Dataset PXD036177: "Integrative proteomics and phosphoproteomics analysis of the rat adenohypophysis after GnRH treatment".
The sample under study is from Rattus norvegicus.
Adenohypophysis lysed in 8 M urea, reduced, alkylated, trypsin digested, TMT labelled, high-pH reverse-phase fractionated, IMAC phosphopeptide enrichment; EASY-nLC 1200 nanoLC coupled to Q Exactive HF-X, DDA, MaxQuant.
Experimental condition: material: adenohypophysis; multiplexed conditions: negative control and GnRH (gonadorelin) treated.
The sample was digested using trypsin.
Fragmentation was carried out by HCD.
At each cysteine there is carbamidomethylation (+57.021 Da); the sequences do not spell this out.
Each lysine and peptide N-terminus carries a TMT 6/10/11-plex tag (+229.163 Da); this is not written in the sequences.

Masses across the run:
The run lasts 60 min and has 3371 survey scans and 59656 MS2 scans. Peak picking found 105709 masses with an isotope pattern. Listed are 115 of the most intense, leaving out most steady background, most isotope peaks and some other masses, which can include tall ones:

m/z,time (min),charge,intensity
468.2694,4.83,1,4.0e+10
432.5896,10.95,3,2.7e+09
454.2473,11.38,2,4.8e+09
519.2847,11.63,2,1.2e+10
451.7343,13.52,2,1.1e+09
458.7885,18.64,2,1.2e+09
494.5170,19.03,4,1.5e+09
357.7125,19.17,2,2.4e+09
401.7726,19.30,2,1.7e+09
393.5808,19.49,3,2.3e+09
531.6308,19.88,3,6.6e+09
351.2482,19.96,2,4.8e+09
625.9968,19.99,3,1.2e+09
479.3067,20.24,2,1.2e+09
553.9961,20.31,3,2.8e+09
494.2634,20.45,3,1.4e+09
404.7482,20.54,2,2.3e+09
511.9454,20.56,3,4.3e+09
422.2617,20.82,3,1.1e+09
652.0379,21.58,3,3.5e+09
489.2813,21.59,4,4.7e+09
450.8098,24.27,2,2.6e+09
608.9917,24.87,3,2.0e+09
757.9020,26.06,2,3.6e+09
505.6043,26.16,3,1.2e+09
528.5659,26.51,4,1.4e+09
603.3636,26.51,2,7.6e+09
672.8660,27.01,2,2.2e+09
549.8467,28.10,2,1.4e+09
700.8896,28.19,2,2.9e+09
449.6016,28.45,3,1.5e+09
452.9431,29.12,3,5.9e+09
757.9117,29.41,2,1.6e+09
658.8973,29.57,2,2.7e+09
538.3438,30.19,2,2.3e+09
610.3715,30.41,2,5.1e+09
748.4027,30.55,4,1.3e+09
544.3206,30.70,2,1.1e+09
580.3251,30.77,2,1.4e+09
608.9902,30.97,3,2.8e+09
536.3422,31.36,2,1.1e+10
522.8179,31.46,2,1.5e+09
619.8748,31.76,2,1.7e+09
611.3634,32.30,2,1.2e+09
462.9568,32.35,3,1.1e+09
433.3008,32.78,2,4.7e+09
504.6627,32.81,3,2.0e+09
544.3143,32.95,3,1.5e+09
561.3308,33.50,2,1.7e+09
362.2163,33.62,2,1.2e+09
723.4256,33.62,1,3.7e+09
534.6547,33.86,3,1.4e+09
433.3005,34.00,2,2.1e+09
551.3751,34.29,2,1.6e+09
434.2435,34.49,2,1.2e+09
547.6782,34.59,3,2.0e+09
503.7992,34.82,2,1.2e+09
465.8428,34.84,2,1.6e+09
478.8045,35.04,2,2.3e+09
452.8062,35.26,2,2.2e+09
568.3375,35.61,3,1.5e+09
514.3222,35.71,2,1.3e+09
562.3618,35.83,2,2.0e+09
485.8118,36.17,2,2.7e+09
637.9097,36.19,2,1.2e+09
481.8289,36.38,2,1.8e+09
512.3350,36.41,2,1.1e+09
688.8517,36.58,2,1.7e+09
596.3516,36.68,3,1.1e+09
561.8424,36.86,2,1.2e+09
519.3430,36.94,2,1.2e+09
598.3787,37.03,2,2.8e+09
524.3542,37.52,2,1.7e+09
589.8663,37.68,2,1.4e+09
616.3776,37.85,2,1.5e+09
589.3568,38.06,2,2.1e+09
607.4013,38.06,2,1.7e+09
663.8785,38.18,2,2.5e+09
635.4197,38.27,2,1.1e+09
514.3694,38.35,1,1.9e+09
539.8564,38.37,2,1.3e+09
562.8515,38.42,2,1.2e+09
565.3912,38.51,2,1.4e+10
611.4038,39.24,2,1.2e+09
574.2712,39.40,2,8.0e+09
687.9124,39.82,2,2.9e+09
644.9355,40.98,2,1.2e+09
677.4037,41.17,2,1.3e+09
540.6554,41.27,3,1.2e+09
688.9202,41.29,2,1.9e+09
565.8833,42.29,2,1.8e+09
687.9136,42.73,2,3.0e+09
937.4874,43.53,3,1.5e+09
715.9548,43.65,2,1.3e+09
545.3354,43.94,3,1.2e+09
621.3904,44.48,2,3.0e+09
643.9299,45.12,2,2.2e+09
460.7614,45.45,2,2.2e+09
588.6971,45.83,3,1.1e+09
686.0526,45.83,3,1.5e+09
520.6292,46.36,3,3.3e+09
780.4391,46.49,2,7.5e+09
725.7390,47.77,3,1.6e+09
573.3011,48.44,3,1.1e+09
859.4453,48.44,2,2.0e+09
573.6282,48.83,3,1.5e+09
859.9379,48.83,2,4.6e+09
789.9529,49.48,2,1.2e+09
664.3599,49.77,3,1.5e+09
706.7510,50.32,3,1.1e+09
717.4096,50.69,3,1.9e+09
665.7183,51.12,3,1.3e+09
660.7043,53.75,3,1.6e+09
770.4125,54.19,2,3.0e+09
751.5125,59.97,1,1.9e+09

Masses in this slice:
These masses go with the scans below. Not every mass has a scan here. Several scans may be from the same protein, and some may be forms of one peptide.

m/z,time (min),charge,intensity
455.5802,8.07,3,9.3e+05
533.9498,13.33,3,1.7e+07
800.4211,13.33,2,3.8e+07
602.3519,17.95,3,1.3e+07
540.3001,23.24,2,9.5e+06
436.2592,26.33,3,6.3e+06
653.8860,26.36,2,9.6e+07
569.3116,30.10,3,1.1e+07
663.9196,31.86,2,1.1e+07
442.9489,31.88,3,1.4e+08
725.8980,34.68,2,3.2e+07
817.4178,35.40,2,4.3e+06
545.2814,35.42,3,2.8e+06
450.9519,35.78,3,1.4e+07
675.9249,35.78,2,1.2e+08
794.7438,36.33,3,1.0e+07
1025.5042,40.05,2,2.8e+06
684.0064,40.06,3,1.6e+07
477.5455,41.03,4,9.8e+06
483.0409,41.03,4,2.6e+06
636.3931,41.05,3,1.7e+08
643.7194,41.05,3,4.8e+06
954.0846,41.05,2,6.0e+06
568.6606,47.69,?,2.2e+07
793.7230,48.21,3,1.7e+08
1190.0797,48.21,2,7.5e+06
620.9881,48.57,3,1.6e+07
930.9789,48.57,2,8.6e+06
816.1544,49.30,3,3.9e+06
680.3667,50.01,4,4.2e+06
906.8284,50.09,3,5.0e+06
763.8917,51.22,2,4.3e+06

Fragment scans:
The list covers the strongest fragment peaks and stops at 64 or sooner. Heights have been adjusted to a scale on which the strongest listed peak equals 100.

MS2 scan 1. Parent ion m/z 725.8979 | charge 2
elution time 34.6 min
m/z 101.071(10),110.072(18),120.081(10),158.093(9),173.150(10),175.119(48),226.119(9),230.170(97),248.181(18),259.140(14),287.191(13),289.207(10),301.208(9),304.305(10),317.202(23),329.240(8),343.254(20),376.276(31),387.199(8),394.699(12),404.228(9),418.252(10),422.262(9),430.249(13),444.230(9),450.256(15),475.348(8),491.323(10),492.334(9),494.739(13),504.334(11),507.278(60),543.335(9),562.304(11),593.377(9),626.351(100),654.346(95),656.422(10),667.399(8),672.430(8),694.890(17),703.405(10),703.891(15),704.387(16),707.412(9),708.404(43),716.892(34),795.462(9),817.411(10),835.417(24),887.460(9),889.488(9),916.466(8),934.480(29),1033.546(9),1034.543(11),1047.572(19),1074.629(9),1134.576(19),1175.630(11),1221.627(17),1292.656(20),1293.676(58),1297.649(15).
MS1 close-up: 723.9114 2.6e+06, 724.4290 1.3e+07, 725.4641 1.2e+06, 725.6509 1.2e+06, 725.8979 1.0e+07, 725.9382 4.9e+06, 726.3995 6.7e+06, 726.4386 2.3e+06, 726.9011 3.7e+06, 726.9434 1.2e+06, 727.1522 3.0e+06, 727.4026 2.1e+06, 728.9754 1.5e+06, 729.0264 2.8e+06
Labelled peaks:
y1 +R	175.12
y3 +QT	404.23
y6 +SVL	703.41
y7 +W	889.49
y9 +GS	1033.55
y10 +T	1134.58
b1 +S	317.20
b2 +T	418.25
b4 +GS	562.30
b6 +WS	835.42
b7 +V	934.48
b8 +L	1047.57
b9 +Q	1175.63
y1-NH3	158.09
y2-NH3	259.14
y3-NH3	387.20
b6-H2O	817.41
b7-H2O	916.47
a1	289.21
prec-H2O 2+	716.89
imm. Q	101.07
whole tag	230.17
y9 13C	1034.54
Proposed peptide: STGSWSVLQTR (prob. 99%)
Source protein: Complement factor B (Cfb, A6KTM2)

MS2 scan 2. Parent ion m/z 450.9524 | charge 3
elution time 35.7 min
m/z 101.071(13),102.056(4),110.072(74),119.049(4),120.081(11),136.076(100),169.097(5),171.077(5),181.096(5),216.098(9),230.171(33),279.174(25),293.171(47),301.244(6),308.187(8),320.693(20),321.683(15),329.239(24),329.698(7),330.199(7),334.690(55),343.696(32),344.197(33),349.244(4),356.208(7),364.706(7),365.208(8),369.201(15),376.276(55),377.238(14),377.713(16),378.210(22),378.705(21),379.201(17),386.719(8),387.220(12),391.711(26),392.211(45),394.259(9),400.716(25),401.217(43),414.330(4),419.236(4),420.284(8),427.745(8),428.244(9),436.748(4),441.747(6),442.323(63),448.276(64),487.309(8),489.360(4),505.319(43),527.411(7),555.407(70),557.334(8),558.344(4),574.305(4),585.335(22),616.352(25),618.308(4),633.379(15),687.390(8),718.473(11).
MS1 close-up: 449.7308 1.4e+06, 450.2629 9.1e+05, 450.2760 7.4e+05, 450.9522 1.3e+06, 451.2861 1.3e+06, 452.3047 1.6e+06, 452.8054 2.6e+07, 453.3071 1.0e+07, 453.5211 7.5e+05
Labelled peaks:
y1 +K	376.28
y2 +E	505.32
y3 +Q	633.38
b1 +V	329.24
b2 +I	442.32
b3 +I	555.41
b4 +Y	718.47
y2-H2O	487.31
y3-NH3	616.35
y3-H2O 2+	308.19
a1	301.24
a2	414.33
a3	527.41
imm. Q	101.07
imm. E	102.06
imm. Y	136.08
whole tag	230.17
Proposed peptide: VIIYQEK (prob. 99%)
Source protein: Poly(U)-binding-splicing factor PUF60 (Puf60, Q9WV25)

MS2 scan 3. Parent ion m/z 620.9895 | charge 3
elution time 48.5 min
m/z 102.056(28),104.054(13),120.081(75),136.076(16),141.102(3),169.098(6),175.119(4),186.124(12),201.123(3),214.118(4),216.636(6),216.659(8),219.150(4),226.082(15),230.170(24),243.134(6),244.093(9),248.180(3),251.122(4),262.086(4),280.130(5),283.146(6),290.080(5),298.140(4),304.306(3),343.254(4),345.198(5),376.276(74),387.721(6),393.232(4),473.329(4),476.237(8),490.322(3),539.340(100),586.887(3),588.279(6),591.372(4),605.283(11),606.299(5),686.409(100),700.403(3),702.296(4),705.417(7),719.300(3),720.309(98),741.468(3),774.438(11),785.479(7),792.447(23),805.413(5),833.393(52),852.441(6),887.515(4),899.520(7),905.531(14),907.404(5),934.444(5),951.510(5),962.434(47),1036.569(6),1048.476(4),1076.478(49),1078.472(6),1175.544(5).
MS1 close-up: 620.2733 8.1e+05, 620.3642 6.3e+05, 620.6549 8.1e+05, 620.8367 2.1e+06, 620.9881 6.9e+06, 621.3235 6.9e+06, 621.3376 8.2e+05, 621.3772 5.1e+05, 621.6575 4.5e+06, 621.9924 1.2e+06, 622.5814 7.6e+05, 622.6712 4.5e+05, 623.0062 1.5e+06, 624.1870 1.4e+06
Labelled peaks:
y1 +K	376.28
y2 +Y	539.34
y3 +F	686.41
y4 +V	785.48
y5 +N	899.52
b1 +D	345.20
b2 +M	476.24
b3 +E	605.28
b4 +D	720.31
b5 +L	833.39
b6 +E	962.43
b7 +N	1076.48
b8 +V	1175.54
b4-H2O	702.30
a6	934.44
NV-CO internal	186.12
NV internal	214.12
EN-H2O internal	226.08
LE internal	243.13
EN internal	244.09
imm. E	102.06
imm. M	104.05
imm. F	120.08
imm. Y	136.08
whole tag	230.17
Proposed peptide: DMEDLENVFYK (prob. 99%)
Source protein: Complement factor B (Cfb, A6KTM2)

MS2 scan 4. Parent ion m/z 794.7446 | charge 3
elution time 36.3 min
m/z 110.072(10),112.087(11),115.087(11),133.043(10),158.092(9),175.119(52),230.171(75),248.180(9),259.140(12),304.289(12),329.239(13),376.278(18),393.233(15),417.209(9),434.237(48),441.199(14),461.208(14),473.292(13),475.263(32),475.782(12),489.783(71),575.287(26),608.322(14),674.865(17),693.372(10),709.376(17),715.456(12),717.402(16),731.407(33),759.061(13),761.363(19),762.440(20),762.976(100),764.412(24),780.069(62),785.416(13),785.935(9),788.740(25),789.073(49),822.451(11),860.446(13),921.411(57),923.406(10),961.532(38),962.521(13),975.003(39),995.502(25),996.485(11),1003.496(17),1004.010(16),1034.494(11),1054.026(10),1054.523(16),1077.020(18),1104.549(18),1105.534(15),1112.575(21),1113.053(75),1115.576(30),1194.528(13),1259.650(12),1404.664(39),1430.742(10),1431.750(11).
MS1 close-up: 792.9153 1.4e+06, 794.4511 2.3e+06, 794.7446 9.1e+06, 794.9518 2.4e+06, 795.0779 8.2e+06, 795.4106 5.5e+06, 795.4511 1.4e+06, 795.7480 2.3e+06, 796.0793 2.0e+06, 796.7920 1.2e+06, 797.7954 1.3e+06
Labelled peaks:
y1 +R	175.12
y4 +GTT	434.24
y8	921.41
y8 2+	461.21
y9 +L	1034.49
y10 +C	1194.53
y12 +PI	1404.66
y17 2+	995.50
b1 +Y	393.23
b3 +SQ	608.32
b4 +T	709.38
b5 +L	822.45
b6 2+ +R	489.78
b9 2+ +PIC	674.87
b10 2+ +L	731.41
b14 2+	975.00
b15 2+ +G	1003.50
b16 2+ +T	1054.03
b17 2+ +T	1104.55
y1-NH3	158.09
y2-NH3	259.14
y4-NH3	417.21
b6-NH3	961.53
prec-H2O 3+	788.74
prec-NH3 3+	789.07
imm. R-NH3	112.09
imm. C(cam)	133.04
whole tag	230.17
b16 2+ 13C	1054.52
Proposed peptide: YSQTLRPICLPCTEGTTR (prob. 99%)
Source protein: Complement factor B (Cfb, A6KTM2)

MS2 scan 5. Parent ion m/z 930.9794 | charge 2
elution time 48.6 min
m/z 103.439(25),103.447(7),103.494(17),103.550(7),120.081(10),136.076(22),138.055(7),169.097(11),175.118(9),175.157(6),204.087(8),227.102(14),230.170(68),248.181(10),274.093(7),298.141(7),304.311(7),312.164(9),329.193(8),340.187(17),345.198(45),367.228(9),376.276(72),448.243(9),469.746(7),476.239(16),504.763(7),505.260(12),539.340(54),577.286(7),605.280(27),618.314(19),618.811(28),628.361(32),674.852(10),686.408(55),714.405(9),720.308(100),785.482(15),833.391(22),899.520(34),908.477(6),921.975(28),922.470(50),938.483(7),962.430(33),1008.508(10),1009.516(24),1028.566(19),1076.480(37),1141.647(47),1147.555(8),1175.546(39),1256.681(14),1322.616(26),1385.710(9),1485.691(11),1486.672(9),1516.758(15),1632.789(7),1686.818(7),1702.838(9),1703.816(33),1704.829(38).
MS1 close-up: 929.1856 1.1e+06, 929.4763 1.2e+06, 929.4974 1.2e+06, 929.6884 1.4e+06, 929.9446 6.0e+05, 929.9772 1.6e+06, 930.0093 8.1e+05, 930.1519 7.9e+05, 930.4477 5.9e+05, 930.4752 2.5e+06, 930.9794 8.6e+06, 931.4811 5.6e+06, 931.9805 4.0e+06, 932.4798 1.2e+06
Same neutral mass as scan 3, at another charge and at about the same time. Recurring here: that scan's b6, b7, b8, y1, y2, y3, y4 and y5.
Labelled peaks:
y1 +K	376.28
y2 +Y	539.34
y3 +F	686.41
y4 +V	785.48
y5 +N	899.52
y6 +E	1028.57
y7 +L	1141.65
y8 +D	1256.68
y9 +E	1385.71
y10 +M	1516.76
b1 +D	345.20
b2 +M	476.24
b3 +E	605.28
b4 +D	720.31
b5 +L	833.39
b6 +E	962.43
b7 +N	1076.48
b8 +V	1175.55
b9 +F	1322.62
b10 +Y	1485.69
a2	448.24
a3	577.29
a8	1147.56
prec-H2O 2+	921.98
prec-NH3 2+	922.47
imm. F	120.08
imm. Y	136.08
whole tag	230.17
Proposed peptide: DMEDLENVFYK (prob. 99%)
Source protein: Complement factor B (Cfb, A6KTM2)

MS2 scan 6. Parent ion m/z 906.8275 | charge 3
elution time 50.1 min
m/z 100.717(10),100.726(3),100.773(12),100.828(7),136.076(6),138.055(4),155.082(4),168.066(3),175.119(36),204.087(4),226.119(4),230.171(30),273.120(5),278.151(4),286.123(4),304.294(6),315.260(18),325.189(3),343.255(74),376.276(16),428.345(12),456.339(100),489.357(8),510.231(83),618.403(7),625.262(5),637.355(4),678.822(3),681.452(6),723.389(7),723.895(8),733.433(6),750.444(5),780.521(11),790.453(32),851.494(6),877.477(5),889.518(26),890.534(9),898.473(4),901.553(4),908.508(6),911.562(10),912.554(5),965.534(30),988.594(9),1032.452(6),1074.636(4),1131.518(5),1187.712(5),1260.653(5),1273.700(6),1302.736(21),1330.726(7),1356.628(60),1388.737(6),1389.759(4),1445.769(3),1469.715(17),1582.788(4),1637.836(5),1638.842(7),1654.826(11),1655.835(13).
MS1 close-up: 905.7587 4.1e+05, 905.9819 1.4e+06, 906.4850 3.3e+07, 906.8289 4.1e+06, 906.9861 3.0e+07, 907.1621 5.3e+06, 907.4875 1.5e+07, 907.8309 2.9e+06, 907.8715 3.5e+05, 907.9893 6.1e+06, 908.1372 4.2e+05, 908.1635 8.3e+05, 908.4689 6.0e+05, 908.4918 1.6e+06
Labelled peaks:
y1 +K	376.28
y2 +L	489.36
y3 +E	618.40
y4 +D	733.43
y5 +G	790.45
y6 +V	889.52
y7 +V	988.59
y10 +PGM	1273.70
y10 2+	637.36
y11 +G	1330.73
y15 2+	877.48
b1 +I	343.26
b4 +M(ox)LF	750.44
b5 +T	851.49
b6 +G	908.51
b7 +G	965.53
b11	1388.74
b12 +G	1445.77
a1	315.26
PGM internal	286.12
whole tag	230.17
Proposed peptide: IM(ox)LFTGGPPTQGPGMVVGDELK (prob. 98%)
Source protein: Protein transport protein SEC23 (Sec23b, A0A8I5ZKS5)
Probable second peptide in the scan: LLPQVMYLDGYDR (2+, m/z 906.49): y1 175.12, b2 456.34, y4 510.23, y5 625.26, b4 681.45, b5 780.52, b6 911.56, y8 1032.45, y9 1131.52, b8 1187.71, b9 1302.74, y11 1356.63, y12 1469.72, b12 1637.84

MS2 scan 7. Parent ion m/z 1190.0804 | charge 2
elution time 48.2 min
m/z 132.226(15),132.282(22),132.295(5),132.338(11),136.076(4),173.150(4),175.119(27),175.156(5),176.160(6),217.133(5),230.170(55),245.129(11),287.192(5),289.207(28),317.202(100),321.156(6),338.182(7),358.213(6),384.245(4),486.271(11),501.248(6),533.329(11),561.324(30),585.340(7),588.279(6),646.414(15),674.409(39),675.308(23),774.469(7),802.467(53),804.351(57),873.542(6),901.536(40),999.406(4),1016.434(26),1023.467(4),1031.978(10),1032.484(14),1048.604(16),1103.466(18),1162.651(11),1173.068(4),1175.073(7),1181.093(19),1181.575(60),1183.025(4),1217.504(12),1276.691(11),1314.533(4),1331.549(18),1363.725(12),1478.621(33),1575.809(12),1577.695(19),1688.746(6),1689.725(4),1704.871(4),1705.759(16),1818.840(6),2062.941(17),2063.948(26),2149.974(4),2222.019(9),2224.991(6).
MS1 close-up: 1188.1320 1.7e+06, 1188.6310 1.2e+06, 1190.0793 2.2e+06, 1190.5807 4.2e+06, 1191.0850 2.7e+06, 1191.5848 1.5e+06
Labelled peaks:
y1 +R	175.12
y2 +Y	338.18
y3 +Y	501.25
y4 +S	588.28
y5 +S	675.31
y6 +E	804.35
y8 +PD	1016.43
y9 +S	1103.47
y10 +N	1217.50
y11 +N	1331.55
y12 +F	1478.62
y13 +V	1577.70
y14 +Q	1705.76
y15 +L	1818.84
y17 +PF	2062.94
y17 2+	1031.98
b1 +S	317.20
b3 +PF	561.32
b4 +L	674.41
b5 +Q	802.47
b6 +V	901.54
b7 +F	1048.60
b8 +N	1162.65
b9 +N	1276.69
b10 +S	1363.73
b12 +PD	1575.81
b13 +E	1704.87
y2-NH3	321.16
y8-NH3	999.41
y11-NH3	1314.53
y14-NH3	1688.75
y17-NH3 2+	1023.47
a1	289.21
a3	533.33
a4	646.41
a5	774.47
a6	873.54
prec-NH3 2+	1181.58
PF-CO internal	217.13
PF internal	245.13
PFL internal	358.21
PFLQ internal	486.27
PFLQV internal	585.34
imm. Y	136.08
whole tag	230.17
y17 2+ 13C	1032.48
y17 13C	2063.95
Proposed peptide: SPFLQVFNNSPDESSYYR (prob. 99%)
Source protein: Protein transport protein SEC23 (Sec23b, A0A8I5ZKS5)

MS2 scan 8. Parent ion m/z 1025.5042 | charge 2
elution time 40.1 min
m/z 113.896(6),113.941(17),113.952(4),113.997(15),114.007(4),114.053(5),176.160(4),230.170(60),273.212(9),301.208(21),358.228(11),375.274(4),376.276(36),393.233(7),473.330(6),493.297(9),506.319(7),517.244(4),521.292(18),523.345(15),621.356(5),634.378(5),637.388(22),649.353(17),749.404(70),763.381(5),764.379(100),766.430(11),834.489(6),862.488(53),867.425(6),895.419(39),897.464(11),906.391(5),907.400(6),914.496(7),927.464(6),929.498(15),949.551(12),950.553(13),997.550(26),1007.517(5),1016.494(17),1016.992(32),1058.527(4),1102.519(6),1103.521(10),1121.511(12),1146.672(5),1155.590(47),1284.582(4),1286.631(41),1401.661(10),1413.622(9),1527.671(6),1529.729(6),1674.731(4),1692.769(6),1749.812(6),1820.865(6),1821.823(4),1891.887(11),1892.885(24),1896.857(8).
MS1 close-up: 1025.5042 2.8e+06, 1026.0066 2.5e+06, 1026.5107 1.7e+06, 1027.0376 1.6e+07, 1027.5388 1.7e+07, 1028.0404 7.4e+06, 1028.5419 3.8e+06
Labelled peaks:
y1 +K	376.28
y2 +F	523.35
y3 +N	637.39
y4 +E	766.43
y5 +Y	929.50
y6 +E	1058.53
y7 +P	1155.59
y8 +M	1286.63
y9 +D	1401.66
y10 +Q	1529.73
y11 +Y	1692.77
y12 +G	1749.81
b1 +A	301.21
b2 +G	358.23
b3 +Y	521.29
b4 +Q	649.35
b5 +D	764.38
b6 +M	895.42
b8 +PE	1121.51
b9 +Y	1284.58
b10 +E	1413.62
b11 +N	1527.67
b12 +F	1674.73
y2-NH3	506.32
y4-NH3	749.40
a1	273.21
a3	493.30
a4	621.36
a6	867.43
prec-H2O 2+	1016.49
prec-NH3 2+	1016.99
whole tag	230.17
Proposed peptide: AGYQDMPEYENFK (prob. 99%)
Source protein: Protein transport protein SEC23 (Sec23b, A0A8I5ZKS5)

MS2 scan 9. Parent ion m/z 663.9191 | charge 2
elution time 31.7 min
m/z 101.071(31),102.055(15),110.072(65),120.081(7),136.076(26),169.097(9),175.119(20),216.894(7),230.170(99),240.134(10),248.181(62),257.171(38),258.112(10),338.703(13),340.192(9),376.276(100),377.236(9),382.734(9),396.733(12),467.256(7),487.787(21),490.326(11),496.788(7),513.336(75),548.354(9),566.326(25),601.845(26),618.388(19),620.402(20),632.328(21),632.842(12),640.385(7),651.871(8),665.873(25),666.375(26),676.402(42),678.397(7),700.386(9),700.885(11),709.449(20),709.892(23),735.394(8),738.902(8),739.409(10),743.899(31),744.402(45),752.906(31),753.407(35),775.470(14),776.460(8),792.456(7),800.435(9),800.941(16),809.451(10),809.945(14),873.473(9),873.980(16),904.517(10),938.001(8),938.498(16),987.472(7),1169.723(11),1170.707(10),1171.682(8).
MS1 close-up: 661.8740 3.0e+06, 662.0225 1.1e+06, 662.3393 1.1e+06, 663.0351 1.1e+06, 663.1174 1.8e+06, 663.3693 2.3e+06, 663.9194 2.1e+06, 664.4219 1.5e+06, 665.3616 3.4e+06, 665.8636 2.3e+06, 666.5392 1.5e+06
Labelled peaks:
y1 +K	376.28
y2 +H	513.34
y4 +PV	709.45
b1 +F	377.24
b2 +L	490.33
b3 +Q	618.39
imm. Q	101.07
imm. H	110.07
imm. F	120.08
whole tag	230.17
Proposed peptide: FLQPVHK (prob. 95%)
Source protein: Protein transport protein SEC23 (Sec23b, A0A8I5ZKS5)

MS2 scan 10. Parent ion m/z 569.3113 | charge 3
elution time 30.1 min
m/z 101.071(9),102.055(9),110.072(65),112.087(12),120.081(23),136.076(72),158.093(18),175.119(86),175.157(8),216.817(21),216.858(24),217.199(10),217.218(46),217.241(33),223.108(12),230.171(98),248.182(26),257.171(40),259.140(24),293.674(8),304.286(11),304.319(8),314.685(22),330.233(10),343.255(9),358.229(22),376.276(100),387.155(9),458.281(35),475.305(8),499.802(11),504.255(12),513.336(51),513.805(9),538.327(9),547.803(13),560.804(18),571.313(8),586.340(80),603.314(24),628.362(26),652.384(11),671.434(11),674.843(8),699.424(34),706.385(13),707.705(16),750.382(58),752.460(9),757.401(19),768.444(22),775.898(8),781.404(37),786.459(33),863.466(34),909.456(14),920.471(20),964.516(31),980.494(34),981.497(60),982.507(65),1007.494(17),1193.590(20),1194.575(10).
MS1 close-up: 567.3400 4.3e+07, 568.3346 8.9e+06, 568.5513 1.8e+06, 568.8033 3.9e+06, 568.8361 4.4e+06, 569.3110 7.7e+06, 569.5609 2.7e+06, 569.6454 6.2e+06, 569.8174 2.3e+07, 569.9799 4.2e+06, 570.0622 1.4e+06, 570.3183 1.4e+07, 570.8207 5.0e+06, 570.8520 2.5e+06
Labelled peaks:
y1 +K	376.28
y2 +H	513.34
y2 2+	257.17
y3 +D	628.36
y3 2+	314.69
y4 +E	757.40
y5 +Y	920.47
y6 +S	1007.49
y6 2+	504.26
b1 +L	343.26
b2 +N(deam)	458.28
b3 +Q	586.34
b4 +I	699.42
b5 +S	786.46
b8 +YED	1193.59
b5-H2O	768.44
a4	671.43
imm. Q	101.07
imm. E	102.06
imm. H	110.07
imm. Y	136.08
whole tag	230.17
Proposed peptide: LN(deam)QISYEDHK (prob. 98%)
Source protein: Complement factor B (Cfb, A6KTM2)

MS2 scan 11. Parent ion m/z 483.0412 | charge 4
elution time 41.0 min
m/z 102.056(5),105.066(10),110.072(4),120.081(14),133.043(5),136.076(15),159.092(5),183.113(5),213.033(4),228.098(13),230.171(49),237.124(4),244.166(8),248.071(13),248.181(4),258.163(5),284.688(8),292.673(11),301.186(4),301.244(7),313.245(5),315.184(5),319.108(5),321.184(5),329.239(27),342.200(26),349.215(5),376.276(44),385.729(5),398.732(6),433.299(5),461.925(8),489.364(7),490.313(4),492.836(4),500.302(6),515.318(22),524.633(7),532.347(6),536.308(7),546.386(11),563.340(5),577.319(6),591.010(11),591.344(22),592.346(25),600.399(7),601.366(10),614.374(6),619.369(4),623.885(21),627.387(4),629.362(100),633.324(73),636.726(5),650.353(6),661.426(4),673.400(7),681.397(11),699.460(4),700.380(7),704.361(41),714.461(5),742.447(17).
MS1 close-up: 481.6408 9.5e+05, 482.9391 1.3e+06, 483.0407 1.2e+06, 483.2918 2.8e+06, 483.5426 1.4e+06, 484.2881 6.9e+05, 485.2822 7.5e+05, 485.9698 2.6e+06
Labelled peaks:
y1 +K	376.28
y2 +L	489.36
y3 +G	546.39
y4 2+ +D(na)	342.20
b5 2+	492.84
b7 2+ +FD	623.89
imm. F	120.08
whole tag	230.17
Proposed peptide: KVINAFDDGLK plus a sodium ion in place of a proton (+21.982 Da), site not determined (prob. 85%); or something unlisted (prob. 15%)
Source protein: Globin a1 (Hbb-b1, Q62669)

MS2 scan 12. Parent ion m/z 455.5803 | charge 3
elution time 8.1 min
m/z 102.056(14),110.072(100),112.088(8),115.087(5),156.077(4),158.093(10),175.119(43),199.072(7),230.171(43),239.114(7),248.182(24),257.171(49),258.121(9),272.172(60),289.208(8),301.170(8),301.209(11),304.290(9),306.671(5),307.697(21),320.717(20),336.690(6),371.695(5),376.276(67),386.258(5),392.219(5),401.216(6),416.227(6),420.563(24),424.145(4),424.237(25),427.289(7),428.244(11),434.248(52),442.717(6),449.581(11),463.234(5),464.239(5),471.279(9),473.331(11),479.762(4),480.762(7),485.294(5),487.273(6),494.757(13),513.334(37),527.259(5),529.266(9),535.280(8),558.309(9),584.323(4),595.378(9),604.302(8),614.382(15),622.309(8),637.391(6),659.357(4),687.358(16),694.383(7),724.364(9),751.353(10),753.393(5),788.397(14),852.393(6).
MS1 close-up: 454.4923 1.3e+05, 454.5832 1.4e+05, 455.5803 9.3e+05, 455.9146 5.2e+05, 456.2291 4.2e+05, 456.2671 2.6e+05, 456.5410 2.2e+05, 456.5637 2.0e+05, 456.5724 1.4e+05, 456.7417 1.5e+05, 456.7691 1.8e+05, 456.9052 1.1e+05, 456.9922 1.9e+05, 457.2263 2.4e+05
Labelled peaks:
y1 +K	376.28
y2 +H	513.33
y2 2+	257.17
y3 +T	614.38
y3 2+	307.70
y6 3+ +ASE	301.17
b2 +SM(ox)	464.24
b3 +A	535.28
b4 +S	622.31
b5 +E	751.35
b6 +T	852.39
b3-CH4SO	471.28
b4-CH4SO	558.31
b4-H2O	604.30
b5-CH4SO	687.36
b6-CH4SO	788.40
a1	289.21
prec-CH4SO 3+	434.25
prec-H2O 3+	449.58
imm. E	102.06
imm. H	110.07
whole tag	230.17
Proposed peptide: SM(ox)ASETHK (prob. 99%)
Source protein: Poly(U)-binding-splicing factor PUF60 (Puf60, Q9WV25)

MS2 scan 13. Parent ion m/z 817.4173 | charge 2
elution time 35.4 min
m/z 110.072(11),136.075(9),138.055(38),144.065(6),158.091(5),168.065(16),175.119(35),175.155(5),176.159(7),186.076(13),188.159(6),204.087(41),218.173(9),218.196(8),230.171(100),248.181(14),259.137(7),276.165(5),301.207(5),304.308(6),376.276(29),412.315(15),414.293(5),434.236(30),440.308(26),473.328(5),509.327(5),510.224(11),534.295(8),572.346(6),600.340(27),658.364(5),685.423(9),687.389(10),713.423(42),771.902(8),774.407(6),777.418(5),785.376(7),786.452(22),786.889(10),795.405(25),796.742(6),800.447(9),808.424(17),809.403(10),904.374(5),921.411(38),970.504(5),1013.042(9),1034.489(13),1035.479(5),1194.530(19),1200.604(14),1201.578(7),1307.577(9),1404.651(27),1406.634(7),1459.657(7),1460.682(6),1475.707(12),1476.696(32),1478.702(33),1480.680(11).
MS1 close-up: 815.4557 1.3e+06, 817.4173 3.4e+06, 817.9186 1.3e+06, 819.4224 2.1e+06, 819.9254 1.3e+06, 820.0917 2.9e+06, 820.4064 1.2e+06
Against scan 4, the neutral mass is about 748.39 Da lighter. The peaks in common include that scan's y1, y4, y8, y9 and y10.
Labelled peaks:
y1 +R	175.12
y2 +T	276.17
y4 +GT	434.24
y8	921.41
y9 +L	1034.49
y10 +C	1194.53
b2 +PI	440.31
b3 +C	600.34
b4 +L	713.42
b6 +PC	970.50
b8 +TE	1200.60
y1-NH3	158.09
y2-NH3	259.14
y8-NH3	904.37
a2	412.32
a3	572.35
prec-H2O 2+	808.42
whole tag	230.17
Proposed peptide: PICLPCTEGTTR (prob. 99%)
Source protein: Complement factor B (Cfb, A6KTM2)

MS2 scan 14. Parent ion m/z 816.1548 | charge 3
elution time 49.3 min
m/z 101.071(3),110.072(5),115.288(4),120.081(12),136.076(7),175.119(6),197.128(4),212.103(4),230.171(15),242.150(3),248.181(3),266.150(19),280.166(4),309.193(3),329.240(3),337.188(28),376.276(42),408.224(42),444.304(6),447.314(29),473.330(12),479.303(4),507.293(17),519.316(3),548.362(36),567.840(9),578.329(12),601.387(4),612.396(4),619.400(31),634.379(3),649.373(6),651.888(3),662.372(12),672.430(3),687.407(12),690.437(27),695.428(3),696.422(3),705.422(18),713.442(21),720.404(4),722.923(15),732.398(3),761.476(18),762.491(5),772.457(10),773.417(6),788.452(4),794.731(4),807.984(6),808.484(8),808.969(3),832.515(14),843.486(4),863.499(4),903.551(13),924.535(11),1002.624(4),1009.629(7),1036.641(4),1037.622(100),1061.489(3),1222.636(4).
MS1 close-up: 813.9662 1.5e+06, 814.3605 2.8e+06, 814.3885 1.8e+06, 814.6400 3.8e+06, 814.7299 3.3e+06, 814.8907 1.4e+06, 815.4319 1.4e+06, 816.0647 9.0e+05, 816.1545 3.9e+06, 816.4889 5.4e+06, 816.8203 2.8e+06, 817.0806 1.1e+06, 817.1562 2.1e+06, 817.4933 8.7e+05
Labelled peaks:
y1 +K	376.28
y2 +A	447.31
y3 +T	548.36
y4 +A	619.40
y5 +A	690.44
y6 +A	761.48
y7 +A	832.52
y8 +A	903.55
y9 +V	1002.62
y14 2+	705.42
b2 +LT	444.30
b4 +PA	612.40
b5 +T	713.44
b8 +PGG	924.54
b9 +L	1037.62
y4-H2O	601.39
y5-H2O	672.43
y14-H2O 2+	696.42
b5-H2O	695.43
a9	1009.63
PGG internal	212.10
AAV internal	242.15
PPA internal	266.15
PPAA internal	337.19
PPAAA internal	408.22
PPAAAV internal	507.29
whole tag	230.17
Proposed peptide: LTPATPGGLPPAAAVAAAAATAK (prob. 99%)
Source protein: Poly(U)-binding-splicing factor PUF60 (Puf60, Q9WV25)

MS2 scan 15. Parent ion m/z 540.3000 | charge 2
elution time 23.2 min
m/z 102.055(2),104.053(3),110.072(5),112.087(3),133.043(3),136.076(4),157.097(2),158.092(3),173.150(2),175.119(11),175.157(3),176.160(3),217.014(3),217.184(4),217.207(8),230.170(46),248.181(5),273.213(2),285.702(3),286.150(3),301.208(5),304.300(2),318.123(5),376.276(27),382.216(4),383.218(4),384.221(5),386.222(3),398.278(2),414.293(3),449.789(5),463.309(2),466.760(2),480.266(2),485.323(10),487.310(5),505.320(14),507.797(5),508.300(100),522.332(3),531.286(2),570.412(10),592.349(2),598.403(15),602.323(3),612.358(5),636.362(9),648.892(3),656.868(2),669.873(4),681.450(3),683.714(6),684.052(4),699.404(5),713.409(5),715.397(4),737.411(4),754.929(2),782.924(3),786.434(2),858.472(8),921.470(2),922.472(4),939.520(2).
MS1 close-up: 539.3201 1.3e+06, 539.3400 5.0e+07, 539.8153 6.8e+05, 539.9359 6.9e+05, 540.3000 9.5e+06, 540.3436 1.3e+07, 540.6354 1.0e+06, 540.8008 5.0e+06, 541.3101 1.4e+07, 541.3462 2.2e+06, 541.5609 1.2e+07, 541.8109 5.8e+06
Labelled peaks:
y1 +R	175.12
b1 +A	301.21
b2 +L	414.29
b3 +A	485.32
b4 +I	598.40
y1-NH3	158.09
y2-NH3	318.12
y6-CH4SO	715.40
b5-CH4SO	681.45
a1	273.21
prec-CH4SO 2+	508.30
prec-H2O 2+	531.29
imm. M	104.05
imm. R-NH3	112.09
imm. C(cam)	133.04
whole tag	230.17
Proposed peptide: ALAIM(ox)CR (prob. 90%)
Source protein: Poly(U)-binding-splicing factor PUF60 (Puf60, Q9WV25)

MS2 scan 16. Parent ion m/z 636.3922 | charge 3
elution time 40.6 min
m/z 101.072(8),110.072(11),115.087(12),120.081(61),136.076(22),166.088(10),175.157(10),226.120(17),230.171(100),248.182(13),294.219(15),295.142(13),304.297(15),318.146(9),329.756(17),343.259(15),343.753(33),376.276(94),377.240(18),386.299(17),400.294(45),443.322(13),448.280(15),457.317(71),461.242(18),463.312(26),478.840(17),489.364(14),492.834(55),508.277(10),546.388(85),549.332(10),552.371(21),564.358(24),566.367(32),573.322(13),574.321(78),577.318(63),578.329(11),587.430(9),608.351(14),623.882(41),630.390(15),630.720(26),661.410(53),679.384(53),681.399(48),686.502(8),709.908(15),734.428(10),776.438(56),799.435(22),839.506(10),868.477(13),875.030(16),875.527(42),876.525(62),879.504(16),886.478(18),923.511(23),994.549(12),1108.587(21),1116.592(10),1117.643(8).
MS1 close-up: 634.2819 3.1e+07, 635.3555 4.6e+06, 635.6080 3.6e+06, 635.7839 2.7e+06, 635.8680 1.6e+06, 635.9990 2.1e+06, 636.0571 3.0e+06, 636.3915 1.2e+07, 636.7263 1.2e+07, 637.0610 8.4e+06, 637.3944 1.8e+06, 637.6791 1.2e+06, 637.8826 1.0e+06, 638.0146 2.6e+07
Against scan 11, this peptide measures about 21.98 Da lighter. The peaks in common include scan 11's b5 2+, b7 2+, y1, y2 and y3.
Labelled peaks:
y1 +K	376.28
y2 +L	489.36
y3 +G	546.39
y4 +D	661.41
y5 +D	776.44
y6 +F	923.51
y7 +A	994.55
y8 +N	1108.59
b1 +K	587.43
b1 2+	294.22
b2 +V	686.50
b2 2+	343.75
b3 2+ +I	400.29
b4 2+ +N	457.32
b5 2+ +A	492.83
b6 2+ +F	566.37
b7 2+ +D	623.88
b8 2+ +D	681.40
b9 2+ +G	709.91
prec-H2O 3+	630.39
prec-NH3 3+	630.72
imm. F	120.08
whole tag	230.17
Proposed peptide: KVINAFDDGLK (prob. 99%)
Source protein: Globin a1 (Hbb-b1, Q62669)

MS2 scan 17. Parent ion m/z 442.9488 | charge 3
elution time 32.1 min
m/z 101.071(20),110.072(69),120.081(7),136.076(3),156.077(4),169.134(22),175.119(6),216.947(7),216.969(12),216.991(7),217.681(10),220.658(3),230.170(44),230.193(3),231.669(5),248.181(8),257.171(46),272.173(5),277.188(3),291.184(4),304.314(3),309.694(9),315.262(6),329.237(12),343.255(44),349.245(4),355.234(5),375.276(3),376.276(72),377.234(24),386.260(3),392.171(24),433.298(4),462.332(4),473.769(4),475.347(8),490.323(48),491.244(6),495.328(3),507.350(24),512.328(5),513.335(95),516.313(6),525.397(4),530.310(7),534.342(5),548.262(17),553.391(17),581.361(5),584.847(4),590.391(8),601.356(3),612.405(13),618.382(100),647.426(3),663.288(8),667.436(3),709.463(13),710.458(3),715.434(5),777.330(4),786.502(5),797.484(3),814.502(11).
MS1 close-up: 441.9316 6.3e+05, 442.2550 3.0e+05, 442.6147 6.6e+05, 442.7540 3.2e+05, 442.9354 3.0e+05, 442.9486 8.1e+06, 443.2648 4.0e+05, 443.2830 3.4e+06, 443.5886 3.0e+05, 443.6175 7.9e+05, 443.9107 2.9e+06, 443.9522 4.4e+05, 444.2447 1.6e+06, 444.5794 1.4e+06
The same neutral mass as scan 9, at another charge and at about the same time. Recurring here: scan 9's b2, b3, y1, y2 and y4.
Labelled peaks:
y1 +K	376.28
y2 +H	513.34
y2 2+	257.17
y3 +V	612.41
y4 +P	709.46
y4 2+	355.23
b2 +FL	490.32
b3 +Q	618.38
b4 +P	715.43
b5 +V	814.50
y2-H2O	495.33
b3-NH3	601.36
b5-NH3	797.48
a1	349.25
a2	462.33
a3	590.39
imm. Q	101.07
imm. H	110.07
imm. F	120.08
whole tag	230.17
Proposed peptide: FLQPVHK (prob. 99%)
Source protein: Protein transport protein SEC23 (Sec23b, A0A8I5ZKS5)

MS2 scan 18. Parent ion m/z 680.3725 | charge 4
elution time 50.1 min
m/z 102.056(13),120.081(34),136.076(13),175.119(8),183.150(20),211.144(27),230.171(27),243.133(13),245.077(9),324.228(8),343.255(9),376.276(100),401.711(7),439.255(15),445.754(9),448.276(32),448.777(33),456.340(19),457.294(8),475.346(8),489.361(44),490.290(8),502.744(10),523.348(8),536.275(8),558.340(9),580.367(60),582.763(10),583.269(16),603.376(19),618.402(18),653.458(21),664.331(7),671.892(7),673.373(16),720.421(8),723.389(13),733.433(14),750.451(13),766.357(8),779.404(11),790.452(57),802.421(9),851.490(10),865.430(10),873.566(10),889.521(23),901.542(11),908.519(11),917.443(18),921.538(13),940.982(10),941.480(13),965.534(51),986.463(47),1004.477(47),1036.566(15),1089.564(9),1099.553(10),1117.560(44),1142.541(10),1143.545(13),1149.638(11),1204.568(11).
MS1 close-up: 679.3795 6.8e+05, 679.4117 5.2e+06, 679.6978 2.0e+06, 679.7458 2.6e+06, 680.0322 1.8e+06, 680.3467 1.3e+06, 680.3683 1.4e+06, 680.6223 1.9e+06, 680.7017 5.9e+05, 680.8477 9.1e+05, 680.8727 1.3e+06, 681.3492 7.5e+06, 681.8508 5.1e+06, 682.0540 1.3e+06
Same neutral mass as scan 6, in a different charge state and at about the same time. The peaks in common include scan 6's b6, b7, y1, y2, y3, y4, y5 and y6.
Labelled peaks:
y1 +K	376.28
y2 +L	489.36
y3 +E	618.40
y4 +D	733.43
y5 +G	790.45
y6 +V	889.52
b1 +I	343.26
b2 +M(ox)	490.29
b3 +L	603.38
b4 +F	750.45
b5 +T	851.49
b6 +G	908.52
b7 +G	965.53
b7-CH4SO	901.54
imm. E	102.06
imm. F	120.08
whole tag	230.17
Proposed peptide: IM(ox)LFTGGPPTQGPGMVVGDELK (prob. 99%)
Source protein: Protein transport protein SEC23 (Sec23b, A0A8I5ZKS5)

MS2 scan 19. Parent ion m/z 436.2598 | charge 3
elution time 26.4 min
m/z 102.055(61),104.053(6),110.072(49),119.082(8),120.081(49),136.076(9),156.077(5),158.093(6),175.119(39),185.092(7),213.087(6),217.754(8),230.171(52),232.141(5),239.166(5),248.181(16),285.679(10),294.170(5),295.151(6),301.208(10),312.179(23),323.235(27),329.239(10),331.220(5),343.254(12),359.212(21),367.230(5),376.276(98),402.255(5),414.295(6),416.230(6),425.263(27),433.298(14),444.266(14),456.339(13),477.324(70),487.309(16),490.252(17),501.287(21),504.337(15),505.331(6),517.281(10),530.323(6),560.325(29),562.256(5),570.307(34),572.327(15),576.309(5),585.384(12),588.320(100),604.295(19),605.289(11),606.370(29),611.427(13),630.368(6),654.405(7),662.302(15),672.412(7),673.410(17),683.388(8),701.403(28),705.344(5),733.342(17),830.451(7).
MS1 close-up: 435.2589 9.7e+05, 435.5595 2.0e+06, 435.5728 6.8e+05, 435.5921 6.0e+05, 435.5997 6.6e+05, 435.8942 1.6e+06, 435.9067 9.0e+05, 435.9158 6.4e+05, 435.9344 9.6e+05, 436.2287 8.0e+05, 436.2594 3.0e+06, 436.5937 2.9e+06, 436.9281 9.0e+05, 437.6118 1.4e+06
Labelled peaks:
y1 +K	376.28
y2 +T	477.32
y2 2+	239.17
y3 +E	606.37
b1 +V	329.24
b2 +N(deam)	444.27
b3 +G	501.29
b4 +S	588.32
b5 +L	701.40
b6 +E	830.45
b4-H2O	570.31
b5-H2O	683.39
a4	560.33
a5	673.41
imm. E	102.06
whole tag	230.17
Proposed peptide: VN(deam)GSLETK (prob. 99%)
Source protein: Non-selective voltage-gated ion channel VDAC1 (Vdac1, Q9Z2L0)

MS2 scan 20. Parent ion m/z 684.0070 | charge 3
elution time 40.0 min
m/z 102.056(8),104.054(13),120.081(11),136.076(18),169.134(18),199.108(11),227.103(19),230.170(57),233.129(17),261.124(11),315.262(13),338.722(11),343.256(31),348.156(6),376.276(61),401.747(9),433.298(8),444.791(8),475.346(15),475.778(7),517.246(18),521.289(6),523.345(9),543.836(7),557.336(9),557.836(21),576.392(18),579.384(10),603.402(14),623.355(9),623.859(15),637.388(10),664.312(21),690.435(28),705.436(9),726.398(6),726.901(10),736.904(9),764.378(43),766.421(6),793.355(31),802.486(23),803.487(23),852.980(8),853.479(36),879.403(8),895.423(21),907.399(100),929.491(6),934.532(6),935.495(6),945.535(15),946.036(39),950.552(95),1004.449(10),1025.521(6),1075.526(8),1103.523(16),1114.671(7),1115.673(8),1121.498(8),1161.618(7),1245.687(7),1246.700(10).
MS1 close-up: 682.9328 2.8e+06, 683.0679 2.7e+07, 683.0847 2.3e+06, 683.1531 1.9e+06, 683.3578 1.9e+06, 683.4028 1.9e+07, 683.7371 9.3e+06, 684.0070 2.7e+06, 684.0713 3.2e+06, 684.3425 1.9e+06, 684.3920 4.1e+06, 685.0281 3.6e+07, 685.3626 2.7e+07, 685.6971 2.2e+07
Same neutral mass as scan 8, in a different charge state and at about the same time. Recurring here: that scan's b5, b6, b8, y1, y2, y3, y4 and y5.
Labelled peaks:
y1 +K	376.28
y2 +F	523.35
y3 +N	637.39
y4 +E	766.42
y5 +Y	929.49
b3 +AGY	521.29
b5 +QD	764.38
b6 +M	895.42
b8 +PE	1121.50
imm. E	102.06
imm. M	104.05
imm. F	120.08
imm. Y	136.08
whole tag	230.17
Proposed peptide: AGYQDMPEYENFK (prob. 99%)
Source protein: Protein transport protein SEC23 (Sec23b, A0A8I5ZKS5)

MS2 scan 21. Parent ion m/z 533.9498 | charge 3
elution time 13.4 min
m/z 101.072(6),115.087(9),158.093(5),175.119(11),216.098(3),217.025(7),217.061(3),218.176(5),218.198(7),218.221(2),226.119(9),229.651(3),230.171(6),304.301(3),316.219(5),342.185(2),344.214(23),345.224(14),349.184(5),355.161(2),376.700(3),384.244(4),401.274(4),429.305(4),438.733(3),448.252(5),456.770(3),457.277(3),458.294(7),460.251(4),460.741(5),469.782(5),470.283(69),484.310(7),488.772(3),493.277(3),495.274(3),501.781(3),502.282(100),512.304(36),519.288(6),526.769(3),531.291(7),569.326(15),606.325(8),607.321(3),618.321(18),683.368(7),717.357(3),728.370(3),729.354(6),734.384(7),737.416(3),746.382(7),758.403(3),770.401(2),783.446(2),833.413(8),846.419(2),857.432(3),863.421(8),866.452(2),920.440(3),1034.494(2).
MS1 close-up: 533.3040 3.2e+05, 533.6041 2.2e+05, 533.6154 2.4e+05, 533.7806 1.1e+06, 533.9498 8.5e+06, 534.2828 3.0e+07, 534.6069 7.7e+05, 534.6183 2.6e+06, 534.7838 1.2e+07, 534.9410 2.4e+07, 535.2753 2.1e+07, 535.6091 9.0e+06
Labelled peaks:
y1 +R	175.12
y3 +SS	349.18
y4 +V	448.25
y5 +A	519.29
y6 +S	606.33
y7 +Q	734.38
y8 +E	863.42
b2 +PG	384.24
b3 +Q	512.30
b5 +PQ	737.42
b6 +E	866.45
y1-NH3	158.09
y7-NH3	717.36
b3-NH3	495.27
a3	484.31
PQE internal	355.16
imm. Q	101.07
whole tag	230.17
Proposed peptide: PGQPQEQSAVSSR (prob. 99%)
Source protein: Protein transport protein SEC23 (Sec23b, A0A8I5ZKS5)

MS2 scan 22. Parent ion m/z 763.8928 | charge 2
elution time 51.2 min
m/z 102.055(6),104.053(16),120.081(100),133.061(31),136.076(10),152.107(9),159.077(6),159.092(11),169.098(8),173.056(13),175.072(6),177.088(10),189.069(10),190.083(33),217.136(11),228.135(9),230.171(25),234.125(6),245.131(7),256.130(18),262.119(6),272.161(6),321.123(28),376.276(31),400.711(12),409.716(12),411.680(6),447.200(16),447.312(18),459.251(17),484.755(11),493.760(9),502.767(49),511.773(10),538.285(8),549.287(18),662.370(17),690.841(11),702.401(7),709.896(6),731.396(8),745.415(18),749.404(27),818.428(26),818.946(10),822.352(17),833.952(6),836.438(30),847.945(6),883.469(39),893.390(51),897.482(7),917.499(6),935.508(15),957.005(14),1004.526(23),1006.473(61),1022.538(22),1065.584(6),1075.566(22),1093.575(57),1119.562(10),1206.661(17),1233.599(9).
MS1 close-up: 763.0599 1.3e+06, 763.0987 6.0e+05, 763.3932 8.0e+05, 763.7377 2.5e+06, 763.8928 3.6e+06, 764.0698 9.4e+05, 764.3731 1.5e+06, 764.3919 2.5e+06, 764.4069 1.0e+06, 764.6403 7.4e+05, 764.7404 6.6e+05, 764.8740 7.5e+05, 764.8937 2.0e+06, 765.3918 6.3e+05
Labelled peaks:
y1 +N	133.06
y2 +G	190.08
y3 +M	321.12
b3 +FGD	549.29
b4 +L	662.37
b5 +S	749.40
b6 +S	836.44
b7 +V	935.51
b8 +S	1022.54
b9 +A	1093.58
b10 +I	1206.66
y2-NH3	173.06
b5-H2O	731.40
b6-H2O	818.43
b7-H2O	917.50
b8-H2O	1004.53
b9-H2O	1075.57
a9	1065.58
SA internal	159.08
SS internal	175.07
MG internal	189.07
IM-CO internal	217.14
IM internal	245.13
SAI internal	272.16
imm. M	104.05
imm. F	120.08
whole tag	230.17
Proposed peptide: FGDLSSVSAIMGN (prob. 99%)
Source protein: Globin a1 (Hbb-b1, Q62669)

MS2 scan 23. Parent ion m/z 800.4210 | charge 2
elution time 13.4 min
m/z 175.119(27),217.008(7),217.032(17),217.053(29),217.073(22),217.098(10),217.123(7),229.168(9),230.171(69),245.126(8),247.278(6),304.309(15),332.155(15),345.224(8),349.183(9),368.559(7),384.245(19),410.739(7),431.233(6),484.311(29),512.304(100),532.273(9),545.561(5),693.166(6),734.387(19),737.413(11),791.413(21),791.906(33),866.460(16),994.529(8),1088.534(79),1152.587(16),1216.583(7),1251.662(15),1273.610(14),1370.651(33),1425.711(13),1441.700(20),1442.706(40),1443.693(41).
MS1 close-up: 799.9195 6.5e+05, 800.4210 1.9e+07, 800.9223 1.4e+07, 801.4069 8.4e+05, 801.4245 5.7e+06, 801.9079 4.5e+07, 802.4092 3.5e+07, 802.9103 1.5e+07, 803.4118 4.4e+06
Same neutral mass as scan 21, at another charge and at about the same time. Shared peaks include scan 21's b2, b3, b5, b6, y1, y3 and y7.
Labelled peaks:
y1 +R	175.12
y3 +SS	349.18
y7	734.39
y10 +PQE	1088.53
y11 +Q	1216.58
y12 +G	1273.61
b2 +PG	384.25
b3 +Q	512.30
b5 +PQ	737.41
b6 +E	866.46
b7 +Q	994.53
b9 +SA	1152.59
b10 +V	1251.66
b12 +SS	1425.71
y2-NH3	245.13
y3-NH3	332.16
y4-NH3	431.23
a3	484.31
prec-H2O 2+	791.41
prec-NH3 2+	791.91
whole tag	230.17
Proposed peptide: PGQPQEQSAVSSR (prob. 99%)
Source protein: Protein transport protein SEC23 (Sec23b, A0A8I5ZKS5)

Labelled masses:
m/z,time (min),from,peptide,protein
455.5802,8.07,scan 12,SM(ox)ASETHK,Puf60
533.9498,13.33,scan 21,PGQPQEQSAVSSR,Sec23b
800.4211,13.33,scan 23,PGQPQEQSAVSSR,Sec23b
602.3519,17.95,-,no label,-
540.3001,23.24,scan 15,ALAIM(ox)CR,Puf60
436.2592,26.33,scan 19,VN(deam)GSLETK,Vdac1
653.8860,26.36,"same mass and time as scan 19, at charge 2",VN(deam)GSLETK,Vdac1
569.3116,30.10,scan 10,LN(deam)QISYEDHK,Cfb
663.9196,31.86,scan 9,FLQPVHK,Sec23b
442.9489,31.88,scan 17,FLQPVHK,Sec23b
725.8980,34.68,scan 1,STGSWSVLQTR,Cfb
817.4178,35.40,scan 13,PICLPCTEGTTR,Cfb
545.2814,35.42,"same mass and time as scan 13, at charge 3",PICLPCTEGTTR,Cfb
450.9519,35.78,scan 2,VIIYQEK,Puf60
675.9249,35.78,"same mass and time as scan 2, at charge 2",VIIYQEK,Puf60
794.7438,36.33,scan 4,YSQTLRPICLPCTEGTTR,Cfb
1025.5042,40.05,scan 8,AGYQDMPEYENFK,Sec23b
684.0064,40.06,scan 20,AGYQDMPEYENFK,Sec23b
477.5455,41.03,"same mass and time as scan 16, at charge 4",KVINAFDDGLK,Hbb-b1
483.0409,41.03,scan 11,KVINAFDDGLK with a sodium ion in place of a proton (+21.982 Da); the site is not settled,Hbb-b1
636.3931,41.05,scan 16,KVINAFDDGLK,Hbb-b1
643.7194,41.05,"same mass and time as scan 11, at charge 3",KVINAFDDGLK + a sodium ion in place of a proton (+21.982 Da) (site open),Hbb-b1
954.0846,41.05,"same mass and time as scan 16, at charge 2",KVINAFDDGLK,Hbb-b1
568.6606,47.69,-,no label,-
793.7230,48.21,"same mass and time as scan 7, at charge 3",SPFLQVFNNSPDESSYYR,Sec23b
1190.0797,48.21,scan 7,SPFLQVFNNSPDESSYYR,Sec23b
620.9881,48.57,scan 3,DMEDLENVFYK,Cfb
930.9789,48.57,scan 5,DMEDLENVFYK,Cfb
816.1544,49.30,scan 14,LTPATPGGLPPAAAVAAAAATAK,Puf60
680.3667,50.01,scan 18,IM(ox)LFTGGPPTQGPGMVVGDELK,Sec23b
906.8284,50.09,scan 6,IM(ox)LFTGGPPTQGPGMVVGDELK,Sec23b
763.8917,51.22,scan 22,FGDLSSVSAIMGN,Hbb-b1

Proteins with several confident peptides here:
- Scans 1, 3, 4, 5, 10 and 13: 5 peptides of Complement factor B (Cfb, A6KTM2). These scans cover residues 77-87, 338-347, 456-466 and 587-604 of its 763 residues.
- Scans 2, 12, 14 and 15: 4 peptides of Poly(U)-binding-splicing factor PUF60 (Puf60, Q9WV25). These scans cover residues 129-135, 315-337, 501-507 and 525-532 of its 564 residues.
- Scans 6, 7, 8, 9, 17, 18, 20, 21 and 23: 5 peptides of Protein transport protein SEC23 (Sec23b, A0A8I5ZKS5). These scans cover residues 218-237, 288-309, 589-606 and 672-684 of its 767 residues.
- Scans 11, 16 and 22: 2 peptides of Globin a1 (Hbb-b1, Q62669). These scans cover residues 46-58 and 67-77 of its 147 residues.